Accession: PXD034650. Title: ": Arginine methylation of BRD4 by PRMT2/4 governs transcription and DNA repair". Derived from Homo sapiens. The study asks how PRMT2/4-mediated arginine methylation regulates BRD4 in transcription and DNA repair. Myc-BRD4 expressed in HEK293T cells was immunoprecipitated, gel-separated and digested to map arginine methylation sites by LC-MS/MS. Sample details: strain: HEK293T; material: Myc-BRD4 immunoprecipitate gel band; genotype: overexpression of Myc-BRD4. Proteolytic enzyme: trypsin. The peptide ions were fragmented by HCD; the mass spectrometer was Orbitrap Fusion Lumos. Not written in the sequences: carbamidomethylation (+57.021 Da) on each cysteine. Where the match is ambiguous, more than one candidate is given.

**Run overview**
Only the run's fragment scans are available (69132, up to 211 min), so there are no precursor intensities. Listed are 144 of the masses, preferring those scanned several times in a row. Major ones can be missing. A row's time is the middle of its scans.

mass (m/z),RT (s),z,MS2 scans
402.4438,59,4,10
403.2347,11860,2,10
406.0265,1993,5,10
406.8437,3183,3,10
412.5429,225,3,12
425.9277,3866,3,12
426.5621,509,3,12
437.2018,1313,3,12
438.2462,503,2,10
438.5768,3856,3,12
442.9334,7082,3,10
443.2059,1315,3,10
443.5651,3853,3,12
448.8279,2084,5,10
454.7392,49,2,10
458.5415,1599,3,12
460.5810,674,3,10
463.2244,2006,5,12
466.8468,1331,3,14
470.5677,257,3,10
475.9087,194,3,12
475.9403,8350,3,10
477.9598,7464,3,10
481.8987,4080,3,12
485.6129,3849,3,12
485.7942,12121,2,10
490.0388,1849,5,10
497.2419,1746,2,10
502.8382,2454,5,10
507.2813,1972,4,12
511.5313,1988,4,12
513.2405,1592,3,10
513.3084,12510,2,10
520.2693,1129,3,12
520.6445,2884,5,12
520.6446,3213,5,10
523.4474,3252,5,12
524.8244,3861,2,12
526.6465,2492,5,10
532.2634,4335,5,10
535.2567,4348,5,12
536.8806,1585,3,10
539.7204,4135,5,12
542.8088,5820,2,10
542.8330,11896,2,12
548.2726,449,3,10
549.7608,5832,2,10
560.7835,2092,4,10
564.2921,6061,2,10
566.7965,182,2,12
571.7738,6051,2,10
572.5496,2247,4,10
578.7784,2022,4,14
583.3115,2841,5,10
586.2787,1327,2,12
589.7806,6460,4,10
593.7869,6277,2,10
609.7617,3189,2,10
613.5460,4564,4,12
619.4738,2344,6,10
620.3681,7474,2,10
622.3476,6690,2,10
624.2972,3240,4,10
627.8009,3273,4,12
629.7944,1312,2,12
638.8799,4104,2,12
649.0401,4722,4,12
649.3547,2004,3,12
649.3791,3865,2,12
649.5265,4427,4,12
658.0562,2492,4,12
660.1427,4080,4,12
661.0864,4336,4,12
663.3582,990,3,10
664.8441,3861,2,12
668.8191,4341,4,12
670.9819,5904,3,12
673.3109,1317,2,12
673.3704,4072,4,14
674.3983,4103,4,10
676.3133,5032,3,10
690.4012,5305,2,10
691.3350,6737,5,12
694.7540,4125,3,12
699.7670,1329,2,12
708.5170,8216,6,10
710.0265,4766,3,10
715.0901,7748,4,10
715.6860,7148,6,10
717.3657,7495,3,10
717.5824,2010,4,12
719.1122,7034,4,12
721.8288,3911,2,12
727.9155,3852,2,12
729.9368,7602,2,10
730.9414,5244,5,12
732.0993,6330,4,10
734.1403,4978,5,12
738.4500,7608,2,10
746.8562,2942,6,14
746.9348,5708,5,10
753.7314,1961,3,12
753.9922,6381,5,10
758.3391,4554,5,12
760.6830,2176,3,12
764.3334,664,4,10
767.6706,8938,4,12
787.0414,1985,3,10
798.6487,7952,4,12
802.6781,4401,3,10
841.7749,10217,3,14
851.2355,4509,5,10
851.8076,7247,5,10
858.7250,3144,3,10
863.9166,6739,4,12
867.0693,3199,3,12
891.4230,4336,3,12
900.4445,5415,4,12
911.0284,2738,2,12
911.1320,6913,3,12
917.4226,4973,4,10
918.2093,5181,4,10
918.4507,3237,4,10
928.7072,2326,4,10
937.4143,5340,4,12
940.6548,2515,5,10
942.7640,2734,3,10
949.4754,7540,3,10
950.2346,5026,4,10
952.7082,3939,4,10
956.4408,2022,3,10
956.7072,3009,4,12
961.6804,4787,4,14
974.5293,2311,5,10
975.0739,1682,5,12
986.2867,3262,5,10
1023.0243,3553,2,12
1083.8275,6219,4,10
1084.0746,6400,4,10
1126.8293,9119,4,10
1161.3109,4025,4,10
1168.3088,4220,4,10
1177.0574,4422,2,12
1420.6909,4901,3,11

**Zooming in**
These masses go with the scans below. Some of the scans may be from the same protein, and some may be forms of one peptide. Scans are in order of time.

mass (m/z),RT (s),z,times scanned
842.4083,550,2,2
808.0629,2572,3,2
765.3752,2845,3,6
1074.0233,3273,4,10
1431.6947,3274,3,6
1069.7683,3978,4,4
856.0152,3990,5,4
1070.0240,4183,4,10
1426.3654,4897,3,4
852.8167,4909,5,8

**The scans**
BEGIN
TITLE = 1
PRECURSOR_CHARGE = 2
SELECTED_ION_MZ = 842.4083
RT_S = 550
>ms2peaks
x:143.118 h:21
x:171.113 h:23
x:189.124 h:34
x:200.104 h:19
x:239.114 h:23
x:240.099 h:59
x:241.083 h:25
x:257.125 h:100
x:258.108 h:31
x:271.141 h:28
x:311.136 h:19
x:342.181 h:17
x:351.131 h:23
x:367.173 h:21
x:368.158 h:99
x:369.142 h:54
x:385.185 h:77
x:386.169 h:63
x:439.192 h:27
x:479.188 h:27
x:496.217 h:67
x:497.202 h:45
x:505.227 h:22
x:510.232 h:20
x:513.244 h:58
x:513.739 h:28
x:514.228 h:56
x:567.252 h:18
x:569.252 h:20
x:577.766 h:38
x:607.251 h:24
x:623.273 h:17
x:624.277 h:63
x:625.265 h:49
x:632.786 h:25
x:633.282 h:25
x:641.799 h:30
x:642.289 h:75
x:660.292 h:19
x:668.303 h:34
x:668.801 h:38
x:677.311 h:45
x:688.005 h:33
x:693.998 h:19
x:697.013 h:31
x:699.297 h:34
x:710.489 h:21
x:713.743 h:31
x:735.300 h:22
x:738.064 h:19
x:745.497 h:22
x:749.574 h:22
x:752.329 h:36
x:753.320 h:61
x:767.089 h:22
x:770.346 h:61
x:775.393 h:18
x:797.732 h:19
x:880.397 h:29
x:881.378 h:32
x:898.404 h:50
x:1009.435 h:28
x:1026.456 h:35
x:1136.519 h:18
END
Proposed peptide: QEQQQQQQQQAAAVA, 99%
Ion assignments: 171.113 is y2-H2O | 189.124 is y2 | 200.104 is int. QA | 240.099 is b2-H2O | 241.083 is b2-NH3 | 257.125 is int. QQ | 258.108 is b2 | 271.141 is int. QAA | 342.181 is int. QAAA | 368.158 is b3-H2O | 369.142 is b3-NH3 | 385.185 is int. QQQ | 386.169 is b3 | 496.217 is b4-H2O | 497.202 is b4-NH3 | 513.244 is int. QQQQ | 514.228 is b4 | 624.277 is b5-H2O | 625.265 is b5-NH3 | 642.289 is b5 | 752.329 is b6-H2O | 753.320 is b6-NH3 | 770.346 is b6 | 880.397 is b7-H2O | 881.378 is b7-NH3 | 898.404 is b7 | 1009.435 is b8-NH3 | 1026.456 is b8 | 1136.519 is b9-H2O

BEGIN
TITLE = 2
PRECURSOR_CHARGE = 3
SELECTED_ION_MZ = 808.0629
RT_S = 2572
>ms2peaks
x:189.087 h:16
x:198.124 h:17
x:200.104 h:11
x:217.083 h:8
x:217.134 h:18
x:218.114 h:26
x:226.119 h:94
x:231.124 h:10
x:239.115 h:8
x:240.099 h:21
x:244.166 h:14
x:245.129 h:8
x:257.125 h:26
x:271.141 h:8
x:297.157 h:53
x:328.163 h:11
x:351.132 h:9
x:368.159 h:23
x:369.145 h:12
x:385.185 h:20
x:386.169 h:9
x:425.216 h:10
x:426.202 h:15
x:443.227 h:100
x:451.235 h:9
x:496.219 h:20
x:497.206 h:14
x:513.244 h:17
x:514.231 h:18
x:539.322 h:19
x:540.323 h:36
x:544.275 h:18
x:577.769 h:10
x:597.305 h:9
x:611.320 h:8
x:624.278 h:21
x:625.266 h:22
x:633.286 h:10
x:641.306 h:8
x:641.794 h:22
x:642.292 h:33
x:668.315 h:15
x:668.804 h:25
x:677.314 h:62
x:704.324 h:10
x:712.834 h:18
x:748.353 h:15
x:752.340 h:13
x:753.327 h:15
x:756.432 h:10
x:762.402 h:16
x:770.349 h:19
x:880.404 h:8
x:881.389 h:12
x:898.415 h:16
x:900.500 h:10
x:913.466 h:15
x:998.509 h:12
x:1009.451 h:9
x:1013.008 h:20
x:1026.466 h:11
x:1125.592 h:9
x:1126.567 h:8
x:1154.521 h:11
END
Compared with scan 1, this peptide measures about 738.36 Da heavier. Shared peaks include that scan's b3, b4, b5, b6, b7 and b8.
Proposed peptide: QEQQQQQQQQAAAVAAAATPQAQ, 98%
Ion assignments: 198.124 is int. PQ-CO | 200.104 is y2-H2O | 218.114 is y2 | 226.119 is int. PQ | 240.099 is b2-H2O | 257.125 is int. QQ | 271.141 is int. QAA | 297.157 is int. PQA | 328.163 is y3-H2O | 368.159 is b3-H2O | 369.145 is b3-NH3 | 385.185 is int. QQQ | 386.169 is b3 | 425.216 is y4-H2O | 426.202 is y4-NH3 | 443.227 is y4 | 496.219 is b4-H2O | 497.206 is b4-NH3 | 513.244 is int. QQQQ | 514.231 is b4 | 544.275 is y5 | 597.305 is y6-H2O | 624.278 is b5-H2O | 625.266 is b5-NH3 | 642.292 is b5 | 752.340 is b6-H2O | 753.327 is b6-NH3 | 770.349 is b6 | 880.404 is b7-H2O | 881.389 is b7-NH3 | 898.415 is b7 | 1009.451 is b8-NH3 | 1026.466 is b8 | 1154.521 is b9

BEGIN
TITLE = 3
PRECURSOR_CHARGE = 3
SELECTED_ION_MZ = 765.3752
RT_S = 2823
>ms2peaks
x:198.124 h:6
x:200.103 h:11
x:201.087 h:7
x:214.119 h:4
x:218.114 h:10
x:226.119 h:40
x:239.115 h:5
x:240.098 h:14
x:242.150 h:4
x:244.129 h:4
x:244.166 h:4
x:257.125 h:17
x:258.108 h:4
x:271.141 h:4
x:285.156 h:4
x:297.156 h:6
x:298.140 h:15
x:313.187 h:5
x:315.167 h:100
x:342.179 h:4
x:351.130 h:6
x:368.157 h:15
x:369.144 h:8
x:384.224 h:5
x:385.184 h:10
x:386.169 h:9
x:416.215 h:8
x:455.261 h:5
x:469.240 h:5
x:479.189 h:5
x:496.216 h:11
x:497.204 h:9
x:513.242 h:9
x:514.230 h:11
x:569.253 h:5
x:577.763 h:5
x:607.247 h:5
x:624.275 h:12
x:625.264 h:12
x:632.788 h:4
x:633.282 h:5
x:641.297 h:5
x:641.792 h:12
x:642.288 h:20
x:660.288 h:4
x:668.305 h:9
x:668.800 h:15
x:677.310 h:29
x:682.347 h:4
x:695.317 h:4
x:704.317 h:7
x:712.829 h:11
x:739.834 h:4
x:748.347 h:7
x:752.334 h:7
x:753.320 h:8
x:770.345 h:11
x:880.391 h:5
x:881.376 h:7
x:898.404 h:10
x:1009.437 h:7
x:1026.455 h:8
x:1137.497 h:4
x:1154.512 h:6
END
Relative to scan 2, the neutral mass is about 128.06 Da lighter. Shared peaks include scan 2's b3, b4, b5, b6, b7, b8 and b9. Shifted by that mass: scan 2's y4 to 315.167 (y3 here), y5 to 416.215 (y4 here).
Proposed peptide: QEQQQQQQQQAAAVAAAATPQA, 99%
Ion assignments: 198.124 is int. PQ-CO | 200.103 is y2-H2O | 201.087 is y2-NH3 | 214.119 is int. AAA | 218.114 is y2 | 226.119 is int. PQ | 240.098 is b2-H2O | 242.150 is int. AAV | 244.129 is int. AAT | 257.125 is int. QQ | 258.108 is b2 | 271.141 is int. QAA | 285.156 is int. AAAA | 297.156 is y3-H2O | 298.140 is y3-NH3 | 313.187 is int. AAAV | 315.167 is y3 | 342.179 is int. QAAA | 368.157 is b3-H2O | 369.144 is b3-NH3 | 385.184 is int. QQQ | 386.169 is b3 | 416.215 is y4 | 469.240 is y5-H2O | 496.216 is b4-H2O | 497.204 is b4-NH3 | 513.242 is int. QQQQ | 514.230 is b4 | 624.275 is b5-H2O | 625.264 is b5-NH3 | 642.288 is b5 | 682.347 is y8-H2O | 752.334 is b6-H2O | 753.320 is b6-NH3 | 770.345 is b6 | 880.391 is b7-H2O | 881.376 is b7-NH3 | 898.404 is b7 | 1009.437 is b8-NH3 | 1026.455 is b8 | 1137.497 is b9-NH3 | 1154.512 is b9

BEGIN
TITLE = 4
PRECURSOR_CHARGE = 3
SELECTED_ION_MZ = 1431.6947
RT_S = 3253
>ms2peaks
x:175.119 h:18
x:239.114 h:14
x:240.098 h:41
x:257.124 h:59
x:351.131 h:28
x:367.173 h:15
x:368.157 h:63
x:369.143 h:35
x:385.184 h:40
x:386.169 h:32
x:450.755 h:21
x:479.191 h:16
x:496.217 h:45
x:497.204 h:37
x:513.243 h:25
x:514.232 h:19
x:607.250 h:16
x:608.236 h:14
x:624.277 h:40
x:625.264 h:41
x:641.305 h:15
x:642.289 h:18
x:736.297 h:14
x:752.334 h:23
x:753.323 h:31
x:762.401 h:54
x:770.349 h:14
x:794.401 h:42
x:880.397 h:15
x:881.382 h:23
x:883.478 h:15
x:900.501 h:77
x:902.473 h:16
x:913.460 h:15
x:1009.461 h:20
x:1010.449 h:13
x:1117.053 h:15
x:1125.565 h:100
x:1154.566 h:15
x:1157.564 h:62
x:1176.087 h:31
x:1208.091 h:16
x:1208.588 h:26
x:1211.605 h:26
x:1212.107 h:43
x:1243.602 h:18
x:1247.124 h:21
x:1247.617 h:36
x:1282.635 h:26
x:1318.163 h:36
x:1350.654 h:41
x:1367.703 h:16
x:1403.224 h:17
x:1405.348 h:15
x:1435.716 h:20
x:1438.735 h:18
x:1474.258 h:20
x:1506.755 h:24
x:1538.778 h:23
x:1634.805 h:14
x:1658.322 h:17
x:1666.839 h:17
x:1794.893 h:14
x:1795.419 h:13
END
Relative to scan 2, this peptide measures about 1870.90 Da heavier. Recurring here: scan 2's b3, b4, b5 and b6.
Proposed peptide: QEQQQQQQQQAAAVAAAATPQAQSSQPQSM(ox)LDQQRELAR, 90%
Ion assignments: 175.119 is y1 | 240.098 is b2-H2O | 257.124 is int. QQ | 368.157 is b3-H2O | 369.143 is b3-NH3 | 385.184 is int. QQQ | 386.169 is b3 | 450.755 is y7++ | 496.217 is b4-H2O | 497.204 is b4-NH3 | 513.243 is int. QQQQ | 514.232 is b4 | 624.277 is b5-H2O | 625.264 is b5-NH3 | 642.289 is b5 | 752.334 is b6-H2O | 753.323 is b6-NH3 | 762.401 is y13-CH4SO++ | 770.349 is b6 | 794.401 is y13++ | 880.397 is b7-H2O | 881.382 is b7-NH3 | 883.478 is y7-NH3 | 900.501 is y7 | 1125.565 is y20-CH4SO++ | 1157.564 is y20++ | 1176.087 is y21-CH4SO++ | 1208.091 is y21++ | 1208.588 is y21++ isotope | 1211.605 is y22-CH4SO++ | 1212.107 is y22-CH4SO++ isotope | 1243.602 is y22++

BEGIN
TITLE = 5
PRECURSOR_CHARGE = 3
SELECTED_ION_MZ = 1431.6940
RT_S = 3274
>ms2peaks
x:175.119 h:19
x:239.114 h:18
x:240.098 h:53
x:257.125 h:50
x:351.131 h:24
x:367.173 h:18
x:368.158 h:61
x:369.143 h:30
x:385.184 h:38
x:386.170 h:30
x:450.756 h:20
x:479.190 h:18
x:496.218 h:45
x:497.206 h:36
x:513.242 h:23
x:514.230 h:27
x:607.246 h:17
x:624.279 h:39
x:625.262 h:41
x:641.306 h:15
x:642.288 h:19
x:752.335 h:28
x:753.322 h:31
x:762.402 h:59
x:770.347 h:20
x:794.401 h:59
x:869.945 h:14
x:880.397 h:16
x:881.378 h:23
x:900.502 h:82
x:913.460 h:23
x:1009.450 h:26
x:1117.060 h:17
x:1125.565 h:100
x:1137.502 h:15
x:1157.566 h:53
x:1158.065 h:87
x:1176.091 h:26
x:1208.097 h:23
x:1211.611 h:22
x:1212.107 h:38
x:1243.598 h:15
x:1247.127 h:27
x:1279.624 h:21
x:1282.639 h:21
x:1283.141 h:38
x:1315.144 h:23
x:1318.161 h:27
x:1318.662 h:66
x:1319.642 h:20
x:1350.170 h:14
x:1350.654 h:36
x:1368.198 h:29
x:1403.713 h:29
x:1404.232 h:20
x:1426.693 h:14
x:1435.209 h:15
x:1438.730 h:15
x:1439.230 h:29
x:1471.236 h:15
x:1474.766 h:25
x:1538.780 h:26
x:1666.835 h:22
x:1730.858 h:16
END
Same precursor as scan 4 and at about the same time. Shared peaks include scan 4's b6, y1, y7, y7++, y13++, y20++, y21++ and y22++.
Proposed peptide: QEQQQQQQQQAAAVAAAATPQAQSSQPQSM(ox)LDQQRELAR, 90%
Ion assignments: 175.119 is y1 | 240.098 is b2-H2O | 257.125 is int. QQ | 368.158 is b3-H2O | 369.143 is b3-NH3 | 385.184 is int. QQQ | 386.170 is b3 | 450.756 is y7++ | 496.218 is b4-H2O | 497.206 is b4-NH3 | 513.242 is int. QQQQ | 514.230 is b4 | 624.279 is b5-H2O | 625.262 is b5-NH3 | 642.288 is b5 | 752.335 is b6-H2O | 753.322 is b6-NH3 | 762.402 is y13-CH4SO++ | 770.347 is b6 | 794.401 is y13++ | 880.397 is b7-H2O | 881.378 is b7-NH3 | 900.502 is y7 | 1009.450 is b8-NH3 | 1125.565 is y20-CH4SO++ | 1137.502 is b9-NH3 | 1157.566 is y20++ | 1158.065 is y20++ isotope | 1176.091 is y21-CH4SO++ | 1208.097 is y21++ | 1211.611 is y22-CH4SO++ | 1212.107 is y22-CH4SO++ isotope | 1243.598 is y22++ | 1318.161 is y25-CH4SO++ | 1318.662 is y25-CH4SO++ isotope | 1350.170 is y25++ | 1426.693 is y27-NH3++ | 1435.209 is y27++

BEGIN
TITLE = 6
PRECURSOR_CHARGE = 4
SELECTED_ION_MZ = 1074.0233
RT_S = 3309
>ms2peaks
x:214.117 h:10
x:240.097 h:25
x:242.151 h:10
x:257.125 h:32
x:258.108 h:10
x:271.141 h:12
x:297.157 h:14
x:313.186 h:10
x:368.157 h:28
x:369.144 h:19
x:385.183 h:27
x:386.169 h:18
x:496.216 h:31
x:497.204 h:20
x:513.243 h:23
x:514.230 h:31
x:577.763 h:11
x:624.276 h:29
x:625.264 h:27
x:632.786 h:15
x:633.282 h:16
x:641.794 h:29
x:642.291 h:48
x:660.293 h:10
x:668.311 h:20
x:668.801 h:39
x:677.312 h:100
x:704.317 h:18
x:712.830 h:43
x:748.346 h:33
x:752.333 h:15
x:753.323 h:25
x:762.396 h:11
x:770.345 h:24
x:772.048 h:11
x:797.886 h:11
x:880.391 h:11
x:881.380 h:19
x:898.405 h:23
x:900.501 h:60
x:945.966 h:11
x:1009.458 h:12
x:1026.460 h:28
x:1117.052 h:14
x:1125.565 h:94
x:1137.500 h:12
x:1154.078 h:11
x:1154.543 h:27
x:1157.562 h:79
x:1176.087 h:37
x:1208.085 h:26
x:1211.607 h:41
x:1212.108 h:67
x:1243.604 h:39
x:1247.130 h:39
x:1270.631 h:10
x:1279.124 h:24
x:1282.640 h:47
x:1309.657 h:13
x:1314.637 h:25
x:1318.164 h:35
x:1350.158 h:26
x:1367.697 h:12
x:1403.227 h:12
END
The same neutral mass as scan 4, at another charge. Recurring here: that scan's b3, b4, b5, b6, y7, y20++, y21++ and y22++.
Proposed peptide: QEQQQQQQQQAAAVAAAATPQAQSSQPQSM(ox)LDQQRELAR, 90%
Ion assignments: 214.117 is int. AAA | 240.097 is b2-H2O | 242.151 is int. AAV | 257.125 is int. QQ | 258.108 is b2 | 271.141 is int. QAA | 297.157 is int. PQA | 313.186 is int. AAAV | 368.157 is b3-H2O | 369.144 is b3-NH3 | 385.183 is int. QQQ | 386.169 is b3 | 496.216 is b4-H2O | 497.204 is b4-NH3 | 513.243 is int. QQQQ | 514.230 is b4 | 624.276 is b5-H2O | 625.264 is b5-NH3 | 642.291 is b5 | 752.333 is b6-H2O | 753.323 is b6-NH3 | 770.345 is b6 | 772.048 is y20+++ | 880.391 is b7-H2O | 881.380 is b7-NH3 | 898.405 is b7 | 900.501 is y7 | 1026.460 is b8 | 1125.565 is y20-CH4SO++ | 1137.500 is b9-NH3 | 1157.562 is y20++ | 1176.087 is y21-CH4SO++ | 1208.085 is y21++ | 1211.607 is y22-CH4SO++ | 1212.108 is y22-CH4SO++ isotope | 1243.604 is y22++ | 1247.130 is y23-CH4SO++ | 1270.631 is y23-NH3++ | 1279.124 is y23++ | 1282.640 is y24-CH4SO++ | 1314.637 is y24++ | 1318.164 is y25-CH4SO++ | 1350.158 is y25++

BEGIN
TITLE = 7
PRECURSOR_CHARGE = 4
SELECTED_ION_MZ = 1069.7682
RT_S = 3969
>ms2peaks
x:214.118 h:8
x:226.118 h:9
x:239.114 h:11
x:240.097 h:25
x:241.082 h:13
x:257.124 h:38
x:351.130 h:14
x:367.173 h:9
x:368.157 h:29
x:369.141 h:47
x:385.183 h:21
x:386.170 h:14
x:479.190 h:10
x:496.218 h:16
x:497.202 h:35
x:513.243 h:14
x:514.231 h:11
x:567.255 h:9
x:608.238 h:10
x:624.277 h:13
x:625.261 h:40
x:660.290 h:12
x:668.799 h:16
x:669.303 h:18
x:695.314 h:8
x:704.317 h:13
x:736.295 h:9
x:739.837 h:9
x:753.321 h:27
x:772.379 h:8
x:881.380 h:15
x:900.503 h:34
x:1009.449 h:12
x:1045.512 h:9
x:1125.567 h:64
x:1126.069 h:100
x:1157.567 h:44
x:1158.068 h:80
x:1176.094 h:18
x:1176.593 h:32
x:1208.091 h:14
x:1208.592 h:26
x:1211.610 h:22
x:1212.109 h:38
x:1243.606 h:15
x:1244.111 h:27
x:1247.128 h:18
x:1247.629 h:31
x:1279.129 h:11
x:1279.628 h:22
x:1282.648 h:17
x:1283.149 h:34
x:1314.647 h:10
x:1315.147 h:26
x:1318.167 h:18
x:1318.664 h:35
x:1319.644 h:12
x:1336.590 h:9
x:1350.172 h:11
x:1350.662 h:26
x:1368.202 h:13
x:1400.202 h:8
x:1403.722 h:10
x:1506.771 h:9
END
Against scan 5, the neutral mass is about 17.02 Da lighter. Shared peaks include scan 5's y7, y20++, y21++, y22++ and y25++. Moved by the same mass: that scan's b4 to 497.202, b5 to 625.261, b6 to 753.321.
Proposed peptide: (pyro)-QEQQQQQQQQAAAVAAAATPQAQSSQPQSM(ox)LDQQRELAR, 90%
Ion assignments: 214.118 is int. AAA | 241.082 is b2 | 351.130 is b3-H2O | 368.157 is int. EQQ-H2O | 369.141 is b3 | 385.183 is int. QQQ | 386.170 is int. EQQ | 479.190 is b4-H2O | 497.202 is b4 | 513.243 is int. QQQQ | 608.238 is b5-NH3 | 625.261 is b5 | 736.295 is b6-NH3 | 753.321 is b6 | 881.380 is b7 | 900.503 is y7 | 1009.449 is b8 | 1125.567 is y20-CH4SO++ | 1126.069 is y20-CH4SO++ isotope | 1157.567 is y20++ | 1158.068 is y20++ isotope | 1176.094 is y21-CH4SO++ | 1176.593 is y21-CH4SO++ isotope | 1208.091 is y21++ | 1208.592 is y21++ isotope | 1211.610 is y22-CH4SO++ | 1212.109 is y22-CH4SO++ isotope | 1243.606 is y22++ | 1244.111 is y22++ isotope | 1247.128 is y23-CH4SO++ | 1247.629 is y23-CH4SO++ isotope | 1279.129 is y23++ | 1279.628 is y23++ isotope | 1282.648 is y24-CH4SO++ | 1283.149 is y24-CH4SO++ isotope | 1314.647 is y24++ | 1315.147 is y24++ isotope | 1318.167 is y25-CH4SO++ | 1318.664 is y25-CH4SO++ isotope | 1336.590 is b11 | 1350.172 is y25++

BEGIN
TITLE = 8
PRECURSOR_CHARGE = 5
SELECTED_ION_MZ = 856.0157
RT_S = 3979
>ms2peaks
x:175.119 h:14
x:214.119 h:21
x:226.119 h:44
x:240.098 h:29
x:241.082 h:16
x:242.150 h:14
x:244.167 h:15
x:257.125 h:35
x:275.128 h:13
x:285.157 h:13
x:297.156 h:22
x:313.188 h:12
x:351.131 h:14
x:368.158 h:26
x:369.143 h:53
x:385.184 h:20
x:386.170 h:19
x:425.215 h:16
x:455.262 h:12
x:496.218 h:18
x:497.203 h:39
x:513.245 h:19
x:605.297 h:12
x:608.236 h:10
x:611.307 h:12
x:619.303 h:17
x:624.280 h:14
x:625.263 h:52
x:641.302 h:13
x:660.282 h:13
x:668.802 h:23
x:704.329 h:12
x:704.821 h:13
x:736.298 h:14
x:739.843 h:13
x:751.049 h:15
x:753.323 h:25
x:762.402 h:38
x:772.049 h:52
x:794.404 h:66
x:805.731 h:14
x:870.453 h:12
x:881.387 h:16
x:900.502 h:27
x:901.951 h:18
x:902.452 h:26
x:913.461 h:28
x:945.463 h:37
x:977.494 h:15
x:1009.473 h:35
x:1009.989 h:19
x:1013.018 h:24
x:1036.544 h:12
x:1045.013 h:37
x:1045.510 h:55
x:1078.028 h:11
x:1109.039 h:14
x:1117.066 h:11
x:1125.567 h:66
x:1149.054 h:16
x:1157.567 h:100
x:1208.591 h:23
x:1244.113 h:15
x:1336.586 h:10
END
Same neutral mass as scan 7, in a different charge state and at about the same time. The peaks in common include scan 7's b3, b4, b5, b6, b7, b11, y7 and y20++.
Proposed peptide: (pyro)-QEQQQQQQQQAAAVAAAATPQAQSSQPQSM(ox)LDQQRELAR, 90%
Ion assignments: 175.119 is y1 | 214.119 is int. AAA | 226.119 is int. PQ | 241.082 is b2 | 242.150 is int. AAV | 257.125 is int. QQ | 285.157 is int. AAAA | 297.156 is int. PQA | 313.188 is int. AAAV | 351.131 is b3-H2O | 368.158 is int. EQQ-H2O | 369.143 is b3 | 385.184 is int. QQQ | 386.170 is int. EQQ | 425.215 is int. PQAQ | 497.203 is b4 | 513.245 is int. QQQQ | 608.236 is b5-NH3 | 625.263 is b5 | 736.298 is b6-NH3 | 753.323 is b6 | 762.402 is y13-CH4SO++ | 772.049 is y20+++ | 794.404 is y13++ | 805.731 is y21+++ | 881.387 is b7 | 900.502 is y7 | 901.951 is y15++ | 902.452 is y15++ isotope | 913.461 is y16-CH4SO++ | 945.463 is y16++ | 1013.018 is y18-CH4SO++ | 1045.013 is y18++ | 1045.510 is y18++ isotope | 1109.039 is y19++ | 1125.567 is y20-CH4SO++ | 1149.054 is y20-NH3++ | 1157.567 is y20++ | 1336.586 is b11

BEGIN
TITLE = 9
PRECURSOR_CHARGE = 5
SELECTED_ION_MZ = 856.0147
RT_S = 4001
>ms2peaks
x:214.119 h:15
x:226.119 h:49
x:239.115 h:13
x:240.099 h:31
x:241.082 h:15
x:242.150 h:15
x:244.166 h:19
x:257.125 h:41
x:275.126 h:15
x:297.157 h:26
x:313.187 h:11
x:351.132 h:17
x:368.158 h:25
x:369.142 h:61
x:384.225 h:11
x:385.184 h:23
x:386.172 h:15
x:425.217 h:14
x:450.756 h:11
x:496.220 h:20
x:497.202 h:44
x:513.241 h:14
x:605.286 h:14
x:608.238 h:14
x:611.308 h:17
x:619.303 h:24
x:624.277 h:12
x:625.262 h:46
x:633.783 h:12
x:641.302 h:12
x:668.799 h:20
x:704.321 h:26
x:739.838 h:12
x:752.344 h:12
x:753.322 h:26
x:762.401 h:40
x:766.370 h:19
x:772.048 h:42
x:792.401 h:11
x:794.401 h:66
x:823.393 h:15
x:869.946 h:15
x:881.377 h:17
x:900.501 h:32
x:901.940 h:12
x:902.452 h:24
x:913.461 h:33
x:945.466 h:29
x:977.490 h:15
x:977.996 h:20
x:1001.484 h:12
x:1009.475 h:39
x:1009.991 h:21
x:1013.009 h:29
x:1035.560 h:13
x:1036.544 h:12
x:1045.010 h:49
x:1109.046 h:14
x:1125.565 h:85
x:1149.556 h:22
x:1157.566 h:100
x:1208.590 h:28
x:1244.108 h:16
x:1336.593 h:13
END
Same precursor as scan 8 and at about the same time. The peaks in common include that scan's y7, y13++, y15++, y16++, y18++, y19++, y20++ and y20+++.
Proposed peptide: (pyro)-QEQQQQQQQQAAAVAAAATPQAQSSQPQSM(ox)LDQQRELAR, 90%
Ion assignments: 214.119 is int. AAA | 226.119 is int. PQ | 241.082 is b2 | 242.150 is int. AAV | 257.125 is int. QQ | 297.157 is int. PQA | 313.187 is int. AAAV | 351.132 is b3-H2O | 369.142 is b3 | 385.184 is int. QQQ | 425.217 is int. PQAQ | 450.756 is y7++ | 497.202 is b4 | 513.241 is int. QQQQ | 608.238 is b5-NH3 | 625.262 is b5 | 753.322 is b6 | 762.401 is y13-CH4SO++ | 772.048 is y20+++ | 794.401 is y13++ | 869.946 is y15-CH4SO++ | 881.377 is b7 | 900.501 is y7 | 901.940 is y15++ | 913.461 is y16-CH4SO++ | 945.466 is y16++ | 1013.009 is y18-CH4SO++ | 1045.010 is y18++ | 1109.046 is y19++ | 1125.565 is y20-CH4SO++ | 1157.566 is y20++ | 1336.593 is b11

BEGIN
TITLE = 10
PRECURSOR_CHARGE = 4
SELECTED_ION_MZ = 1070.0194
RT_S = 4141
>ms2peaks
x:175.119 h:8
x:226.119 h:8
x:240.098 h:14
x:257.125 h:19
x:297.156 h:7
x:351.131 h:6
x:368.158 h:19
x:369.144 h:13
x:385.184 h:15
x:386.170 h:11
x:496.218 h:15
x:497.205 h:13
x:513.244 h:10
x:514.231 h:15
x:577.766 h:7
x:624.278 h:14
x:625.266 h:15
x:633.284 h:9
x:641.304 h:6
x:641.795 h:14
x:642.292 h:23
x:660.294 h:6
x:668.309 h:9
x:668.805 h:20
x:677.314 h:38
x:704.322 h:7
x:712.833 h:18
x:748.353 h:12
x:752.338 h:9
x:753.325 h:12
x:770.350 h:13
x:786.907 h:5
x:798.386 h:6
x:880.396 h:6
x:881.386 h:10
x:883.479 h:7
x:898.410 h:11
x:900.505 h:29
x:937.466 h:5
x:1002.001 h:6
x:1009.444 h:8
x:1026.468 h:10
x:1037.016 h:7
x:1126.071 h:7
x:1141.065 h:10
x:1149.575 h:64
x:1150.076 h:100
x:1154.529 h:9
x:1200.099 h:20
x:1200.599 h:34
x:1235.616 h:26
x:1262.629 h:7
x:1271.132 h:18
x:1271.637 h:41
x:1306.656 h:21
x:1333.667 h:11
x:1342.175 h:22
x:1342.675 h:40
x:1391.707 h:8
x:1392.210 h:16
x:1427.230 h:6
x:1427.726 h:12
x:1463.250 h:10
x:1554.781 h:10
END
Compared with scan 5, this peptide measures about 16.01 Da lighter. Recurring here: scan 5's b3, b4, b5, b6, y1 and y7. Shifted by that mass, divided by the ion's charge: that scan's y20++ to 1149.575, y21++ to 1200.099, y22++ to 1235.616, y25++ to 1342.175, y27++ to 1427.230.
Proposed peptide: QEQQQQQQQQAAAVAAAATPQAQSSQPQSMLDQQRELAR, 90%
Ion assignments: 175.119 is y1 | 226.119 is int. PQ | 240.098 is b2-H2O | 257.125 is int. QQ | 297.156 is int. PQA | 368.158 is b3-H2O | 369.144 is b3-NH3 | 385.184 is int. QQQ | 386.170 is b3 | 496.218 is b4-H2O | 497.205 is b4-NH3 | 513.244 is int. QQQQ | 514.231 is b4 | 624.278 is b5-H2O | 625.266 is b5-NH3 | 642.292 is b5 | 752.338 is b6-H2O | 753.325 is b6-NH3 | 770.350 is b6 | 880.396 is b7-H2O | 881.386 is b7-NH3 | 883.479 is y7-NH3 | 898.410 is b7 | 900.505 is y7 | 937.466 is y16++ | 1009.444 is b8-NH3 | 1026.468 is b8 | 1037.016 is y18++ | 1141.065 is y20-NH3++ | 1149.575 is y20++ | 1150.076 is y20++ isotope | 1154.529 is b9 | 1200.099 is y21++ | 1200.599 is y21++ isotope | 1235.616 is y22++ | 1262.629 is y23-NH3++ | 1271.132 is y23++ | 1271.637 is y23++ isotope | 1306.656 is y24++ | 1333.667 is y25-NH3++ | 1342.175 is y25++ | 1342.675 is y25++ isotope | 1391.707 is y26++ | 1392.210 is y26++ isotope | 1427.230 is y27++ | 1427.726 is y27++ isotope | 1554.781 is y13-NH3

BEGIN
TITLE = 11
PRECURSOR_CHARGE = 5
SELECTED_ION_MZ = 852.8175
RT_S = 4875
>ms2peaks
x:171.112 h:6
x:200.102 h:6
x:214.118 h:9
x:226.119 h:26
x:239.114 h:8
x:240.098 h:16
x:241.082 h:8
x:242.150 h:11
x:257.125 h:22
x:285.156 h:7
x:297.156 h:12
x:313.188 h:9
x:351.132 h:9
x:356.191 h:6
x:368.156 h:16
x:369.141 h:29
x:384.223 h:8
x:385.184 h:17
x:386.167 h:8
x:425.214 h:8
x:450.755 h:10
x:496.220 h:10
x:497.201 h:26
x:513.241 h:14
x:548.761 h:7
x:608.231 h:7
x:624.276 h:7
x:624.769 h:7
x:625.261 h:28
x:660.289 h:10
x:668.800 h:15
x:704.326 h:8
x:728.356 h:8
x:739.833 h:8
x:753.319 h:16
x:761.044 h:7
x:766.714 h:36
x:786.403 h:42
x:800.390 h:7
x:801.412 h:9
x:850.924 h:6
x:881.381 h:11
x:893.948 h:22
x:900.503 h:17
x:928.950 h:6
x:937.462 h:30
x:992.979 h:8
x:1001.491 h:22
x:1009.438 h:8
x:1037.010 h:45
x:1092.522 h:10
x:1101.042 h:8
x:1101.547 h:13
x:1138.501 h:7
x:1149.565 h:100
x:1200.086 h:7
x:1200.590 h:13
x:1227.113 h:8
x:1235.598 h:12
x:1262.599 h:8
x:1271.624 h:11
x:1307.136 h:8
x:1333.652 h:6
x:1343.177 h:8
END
Relative to scan 9, this peptide measures about 15.99 Da lighter. Shared peaks include that scan's b2, b3, b4, b5, b6, b7, y7 and y7++. Shifted by that mass, divided by the ion's charge: that scan's y13++ to 786.403, y15++ to 893.948, y16++ to 937.462, y18++ to 1037.010, y19++ to 1101.042.
Proposed peptide: (pyro)-QEQQQQQQQQAAAVAAAATPQAQSSQPQSMLDQQRELAR, 90%
Ion assignments: 171.112 is int. AV | 200.102 is int. QA | 214.118 is int. AAA | 226.119 is int. PQ | 241.082 is b2 | 242.150 is int. AAV | 257.125 is int. QQ | 285.156 is int. AAAA | 297.156 is int. PQA | 313.188 is int. AAAV | 351.132 is b3-H2O | 368.156 is int. EQQ-H2O | 369.141 is b3 | 385.184 is int. QQQ | 386.167 is int. EQQ | 425.214 is int. PQAQ | 450.755 is y7++ | 497.201 is b4 | 513.241 is int. QQQQ | 608.231 is b5-NH3 | 625.261 is b5 | 753.319 is b6 | 766.714 is y20+++ | 786.403 is y13++ | 800.390 is y21+++ | 881.381 is b7 | 893.948 is y15++ | 900.503 is y7 | 928.950 is y16-NH3++ | 937.462 is y16++ | 992.979 is y17-NH3++ | 1001.491 is y17++ | 1009.438 is b8 | 1037.010 is y18++ | 1092.522 is y19-NH3++ | 1101.042 is y19++ | 1101.547 is y19++ isotope | 1149.565 is y20++ | 1200.086 is y21++ | 1200.590 is y21++ isotope | 1227.113 is y22-NH3++ | 1235.598 is y22++ | 1262.599 is y23-NH3++ | 1333.652 is y25-NH3++

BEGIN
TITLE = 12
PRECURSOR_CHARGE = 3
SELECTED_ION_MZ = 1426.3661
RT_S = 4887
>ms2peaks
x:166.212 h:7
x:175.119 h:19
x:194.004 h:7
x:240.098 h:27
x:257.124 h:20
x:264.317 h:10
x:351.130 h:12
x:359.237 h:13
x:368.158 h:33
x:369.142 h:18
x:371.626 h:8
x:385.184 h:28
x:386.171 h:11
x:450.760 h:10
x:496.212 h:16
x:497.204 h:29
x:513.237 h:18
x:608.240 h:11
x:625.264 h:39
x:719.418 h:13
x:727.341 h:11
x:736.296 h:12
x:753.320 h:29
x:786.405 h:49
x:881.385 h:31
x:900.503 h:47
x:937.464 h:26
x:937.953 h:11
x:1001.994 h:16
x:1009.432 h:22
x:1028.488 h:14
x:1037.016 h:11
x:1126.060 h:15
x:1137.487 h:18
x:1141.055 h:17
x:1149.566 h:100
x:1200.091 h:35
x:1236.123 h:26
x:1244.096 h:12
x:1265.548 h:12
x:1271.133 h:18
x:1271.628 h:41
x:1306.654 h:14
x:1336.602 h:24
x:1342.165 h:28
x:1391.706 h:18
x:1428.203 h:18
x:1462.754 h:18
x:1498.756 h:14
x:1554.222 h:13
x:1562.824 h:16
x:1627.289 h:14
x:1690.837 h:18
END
The same neutral mass as scan 10, at another charge, but 12 min later. The peaks in common include scan 10's y16++, y18++, y20++, y21++, y23++, y24++, y25++ and y26++.
Proposed peptide: QEQQQQQQQQAAAVAAAATPQAQSSQPQSMLDQQRELAR, 90%
Ion assignments: 175.119 is y1 | 240.098 is b2-H2O | 257.124 is int. QQ | 359.237 is y3 | 368.158 is b3-H2O | 369.142 is b3-NH3 | 385.184 is int. QQQ | 386.171 is b3 | 450.760 is y7++ | 496.212 is b4-H2O | 497.204 is b4-NH3 | 625.264 is b5-NH3 | 753.320 is b6-NH3 | 786.405 is y13++ | 881.385 is b7-NH3 | 900.503 is y7 | 937.464 is y16++ | 1009.432 is b8-NH3 | 1028.488 is y18-NH3++ | 1037.016 is y18++ | 1137.487 is b9-NH3 | 1141.055 is y20-NH3++ | 1149.566 is y20++ | 1200.091 is y21++ | 1265.548 is b10-NH3 | 1271.133 is y23++ | 1271.628 is y23++ isotope | 1306.654 is y24++ | 1336.602 is b11-NH3 | 1342.165 is y25++ | 1391.706 is y26++ | 1462.754 is y28++

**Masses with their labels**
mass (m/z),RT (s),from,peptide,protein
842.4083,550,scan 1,QEQQQQQQQQAAAVA,BRD4
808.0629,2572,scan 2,QEQQQQQQQQAAAVAAAATPQAQ,BRD4
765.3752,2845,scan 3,QEQQQQQQQQAAAVAAAATPQA,BRD4
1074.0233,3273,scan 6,QEQQQQQQQQAAAVAAAATPQAQSSQPQSM(ox)LDQQRELAR,BRD4
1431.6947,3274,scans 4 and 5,QEQQQQQQQQAAAVAAAATPQAQSSQPQSM(ox)LDQQRELAR,BRD4
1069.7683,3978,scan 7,(pyro)-QEQQQQQQQQAAAVAAAATPQAQSSQPQSM(ox)LDQQRELAR,BRD4
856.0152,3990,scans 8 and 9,(pyro)-QEQQQQQQQQAAAVAAAATPQAQSSQPQSM(ox)LDQQRELAR,BRD4
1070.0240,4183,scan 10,QEQQQQQQQQAAAVAAAATPQAQSSQPQSMLDQQRELAR,BRD4
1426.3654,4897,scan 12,QEQQQQQQQQAAAVAAAATPQAQSSQPQSMLDQQRELAR,BRD4
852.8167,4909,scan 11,(pyro)-QEQQQQQQQQAAAVAAAATPQAQSSQPQSMLDQQRELAR,BRD4

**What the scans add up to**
- Scans 1, 2, 3, 4, 5, 6, 7, 8, 9, 10, 11 and 12: 4 peptides of Bromodomain-containing protein 4 (BRD4, O60885). These scans cover residues 1291-1329 of its 1362 residues.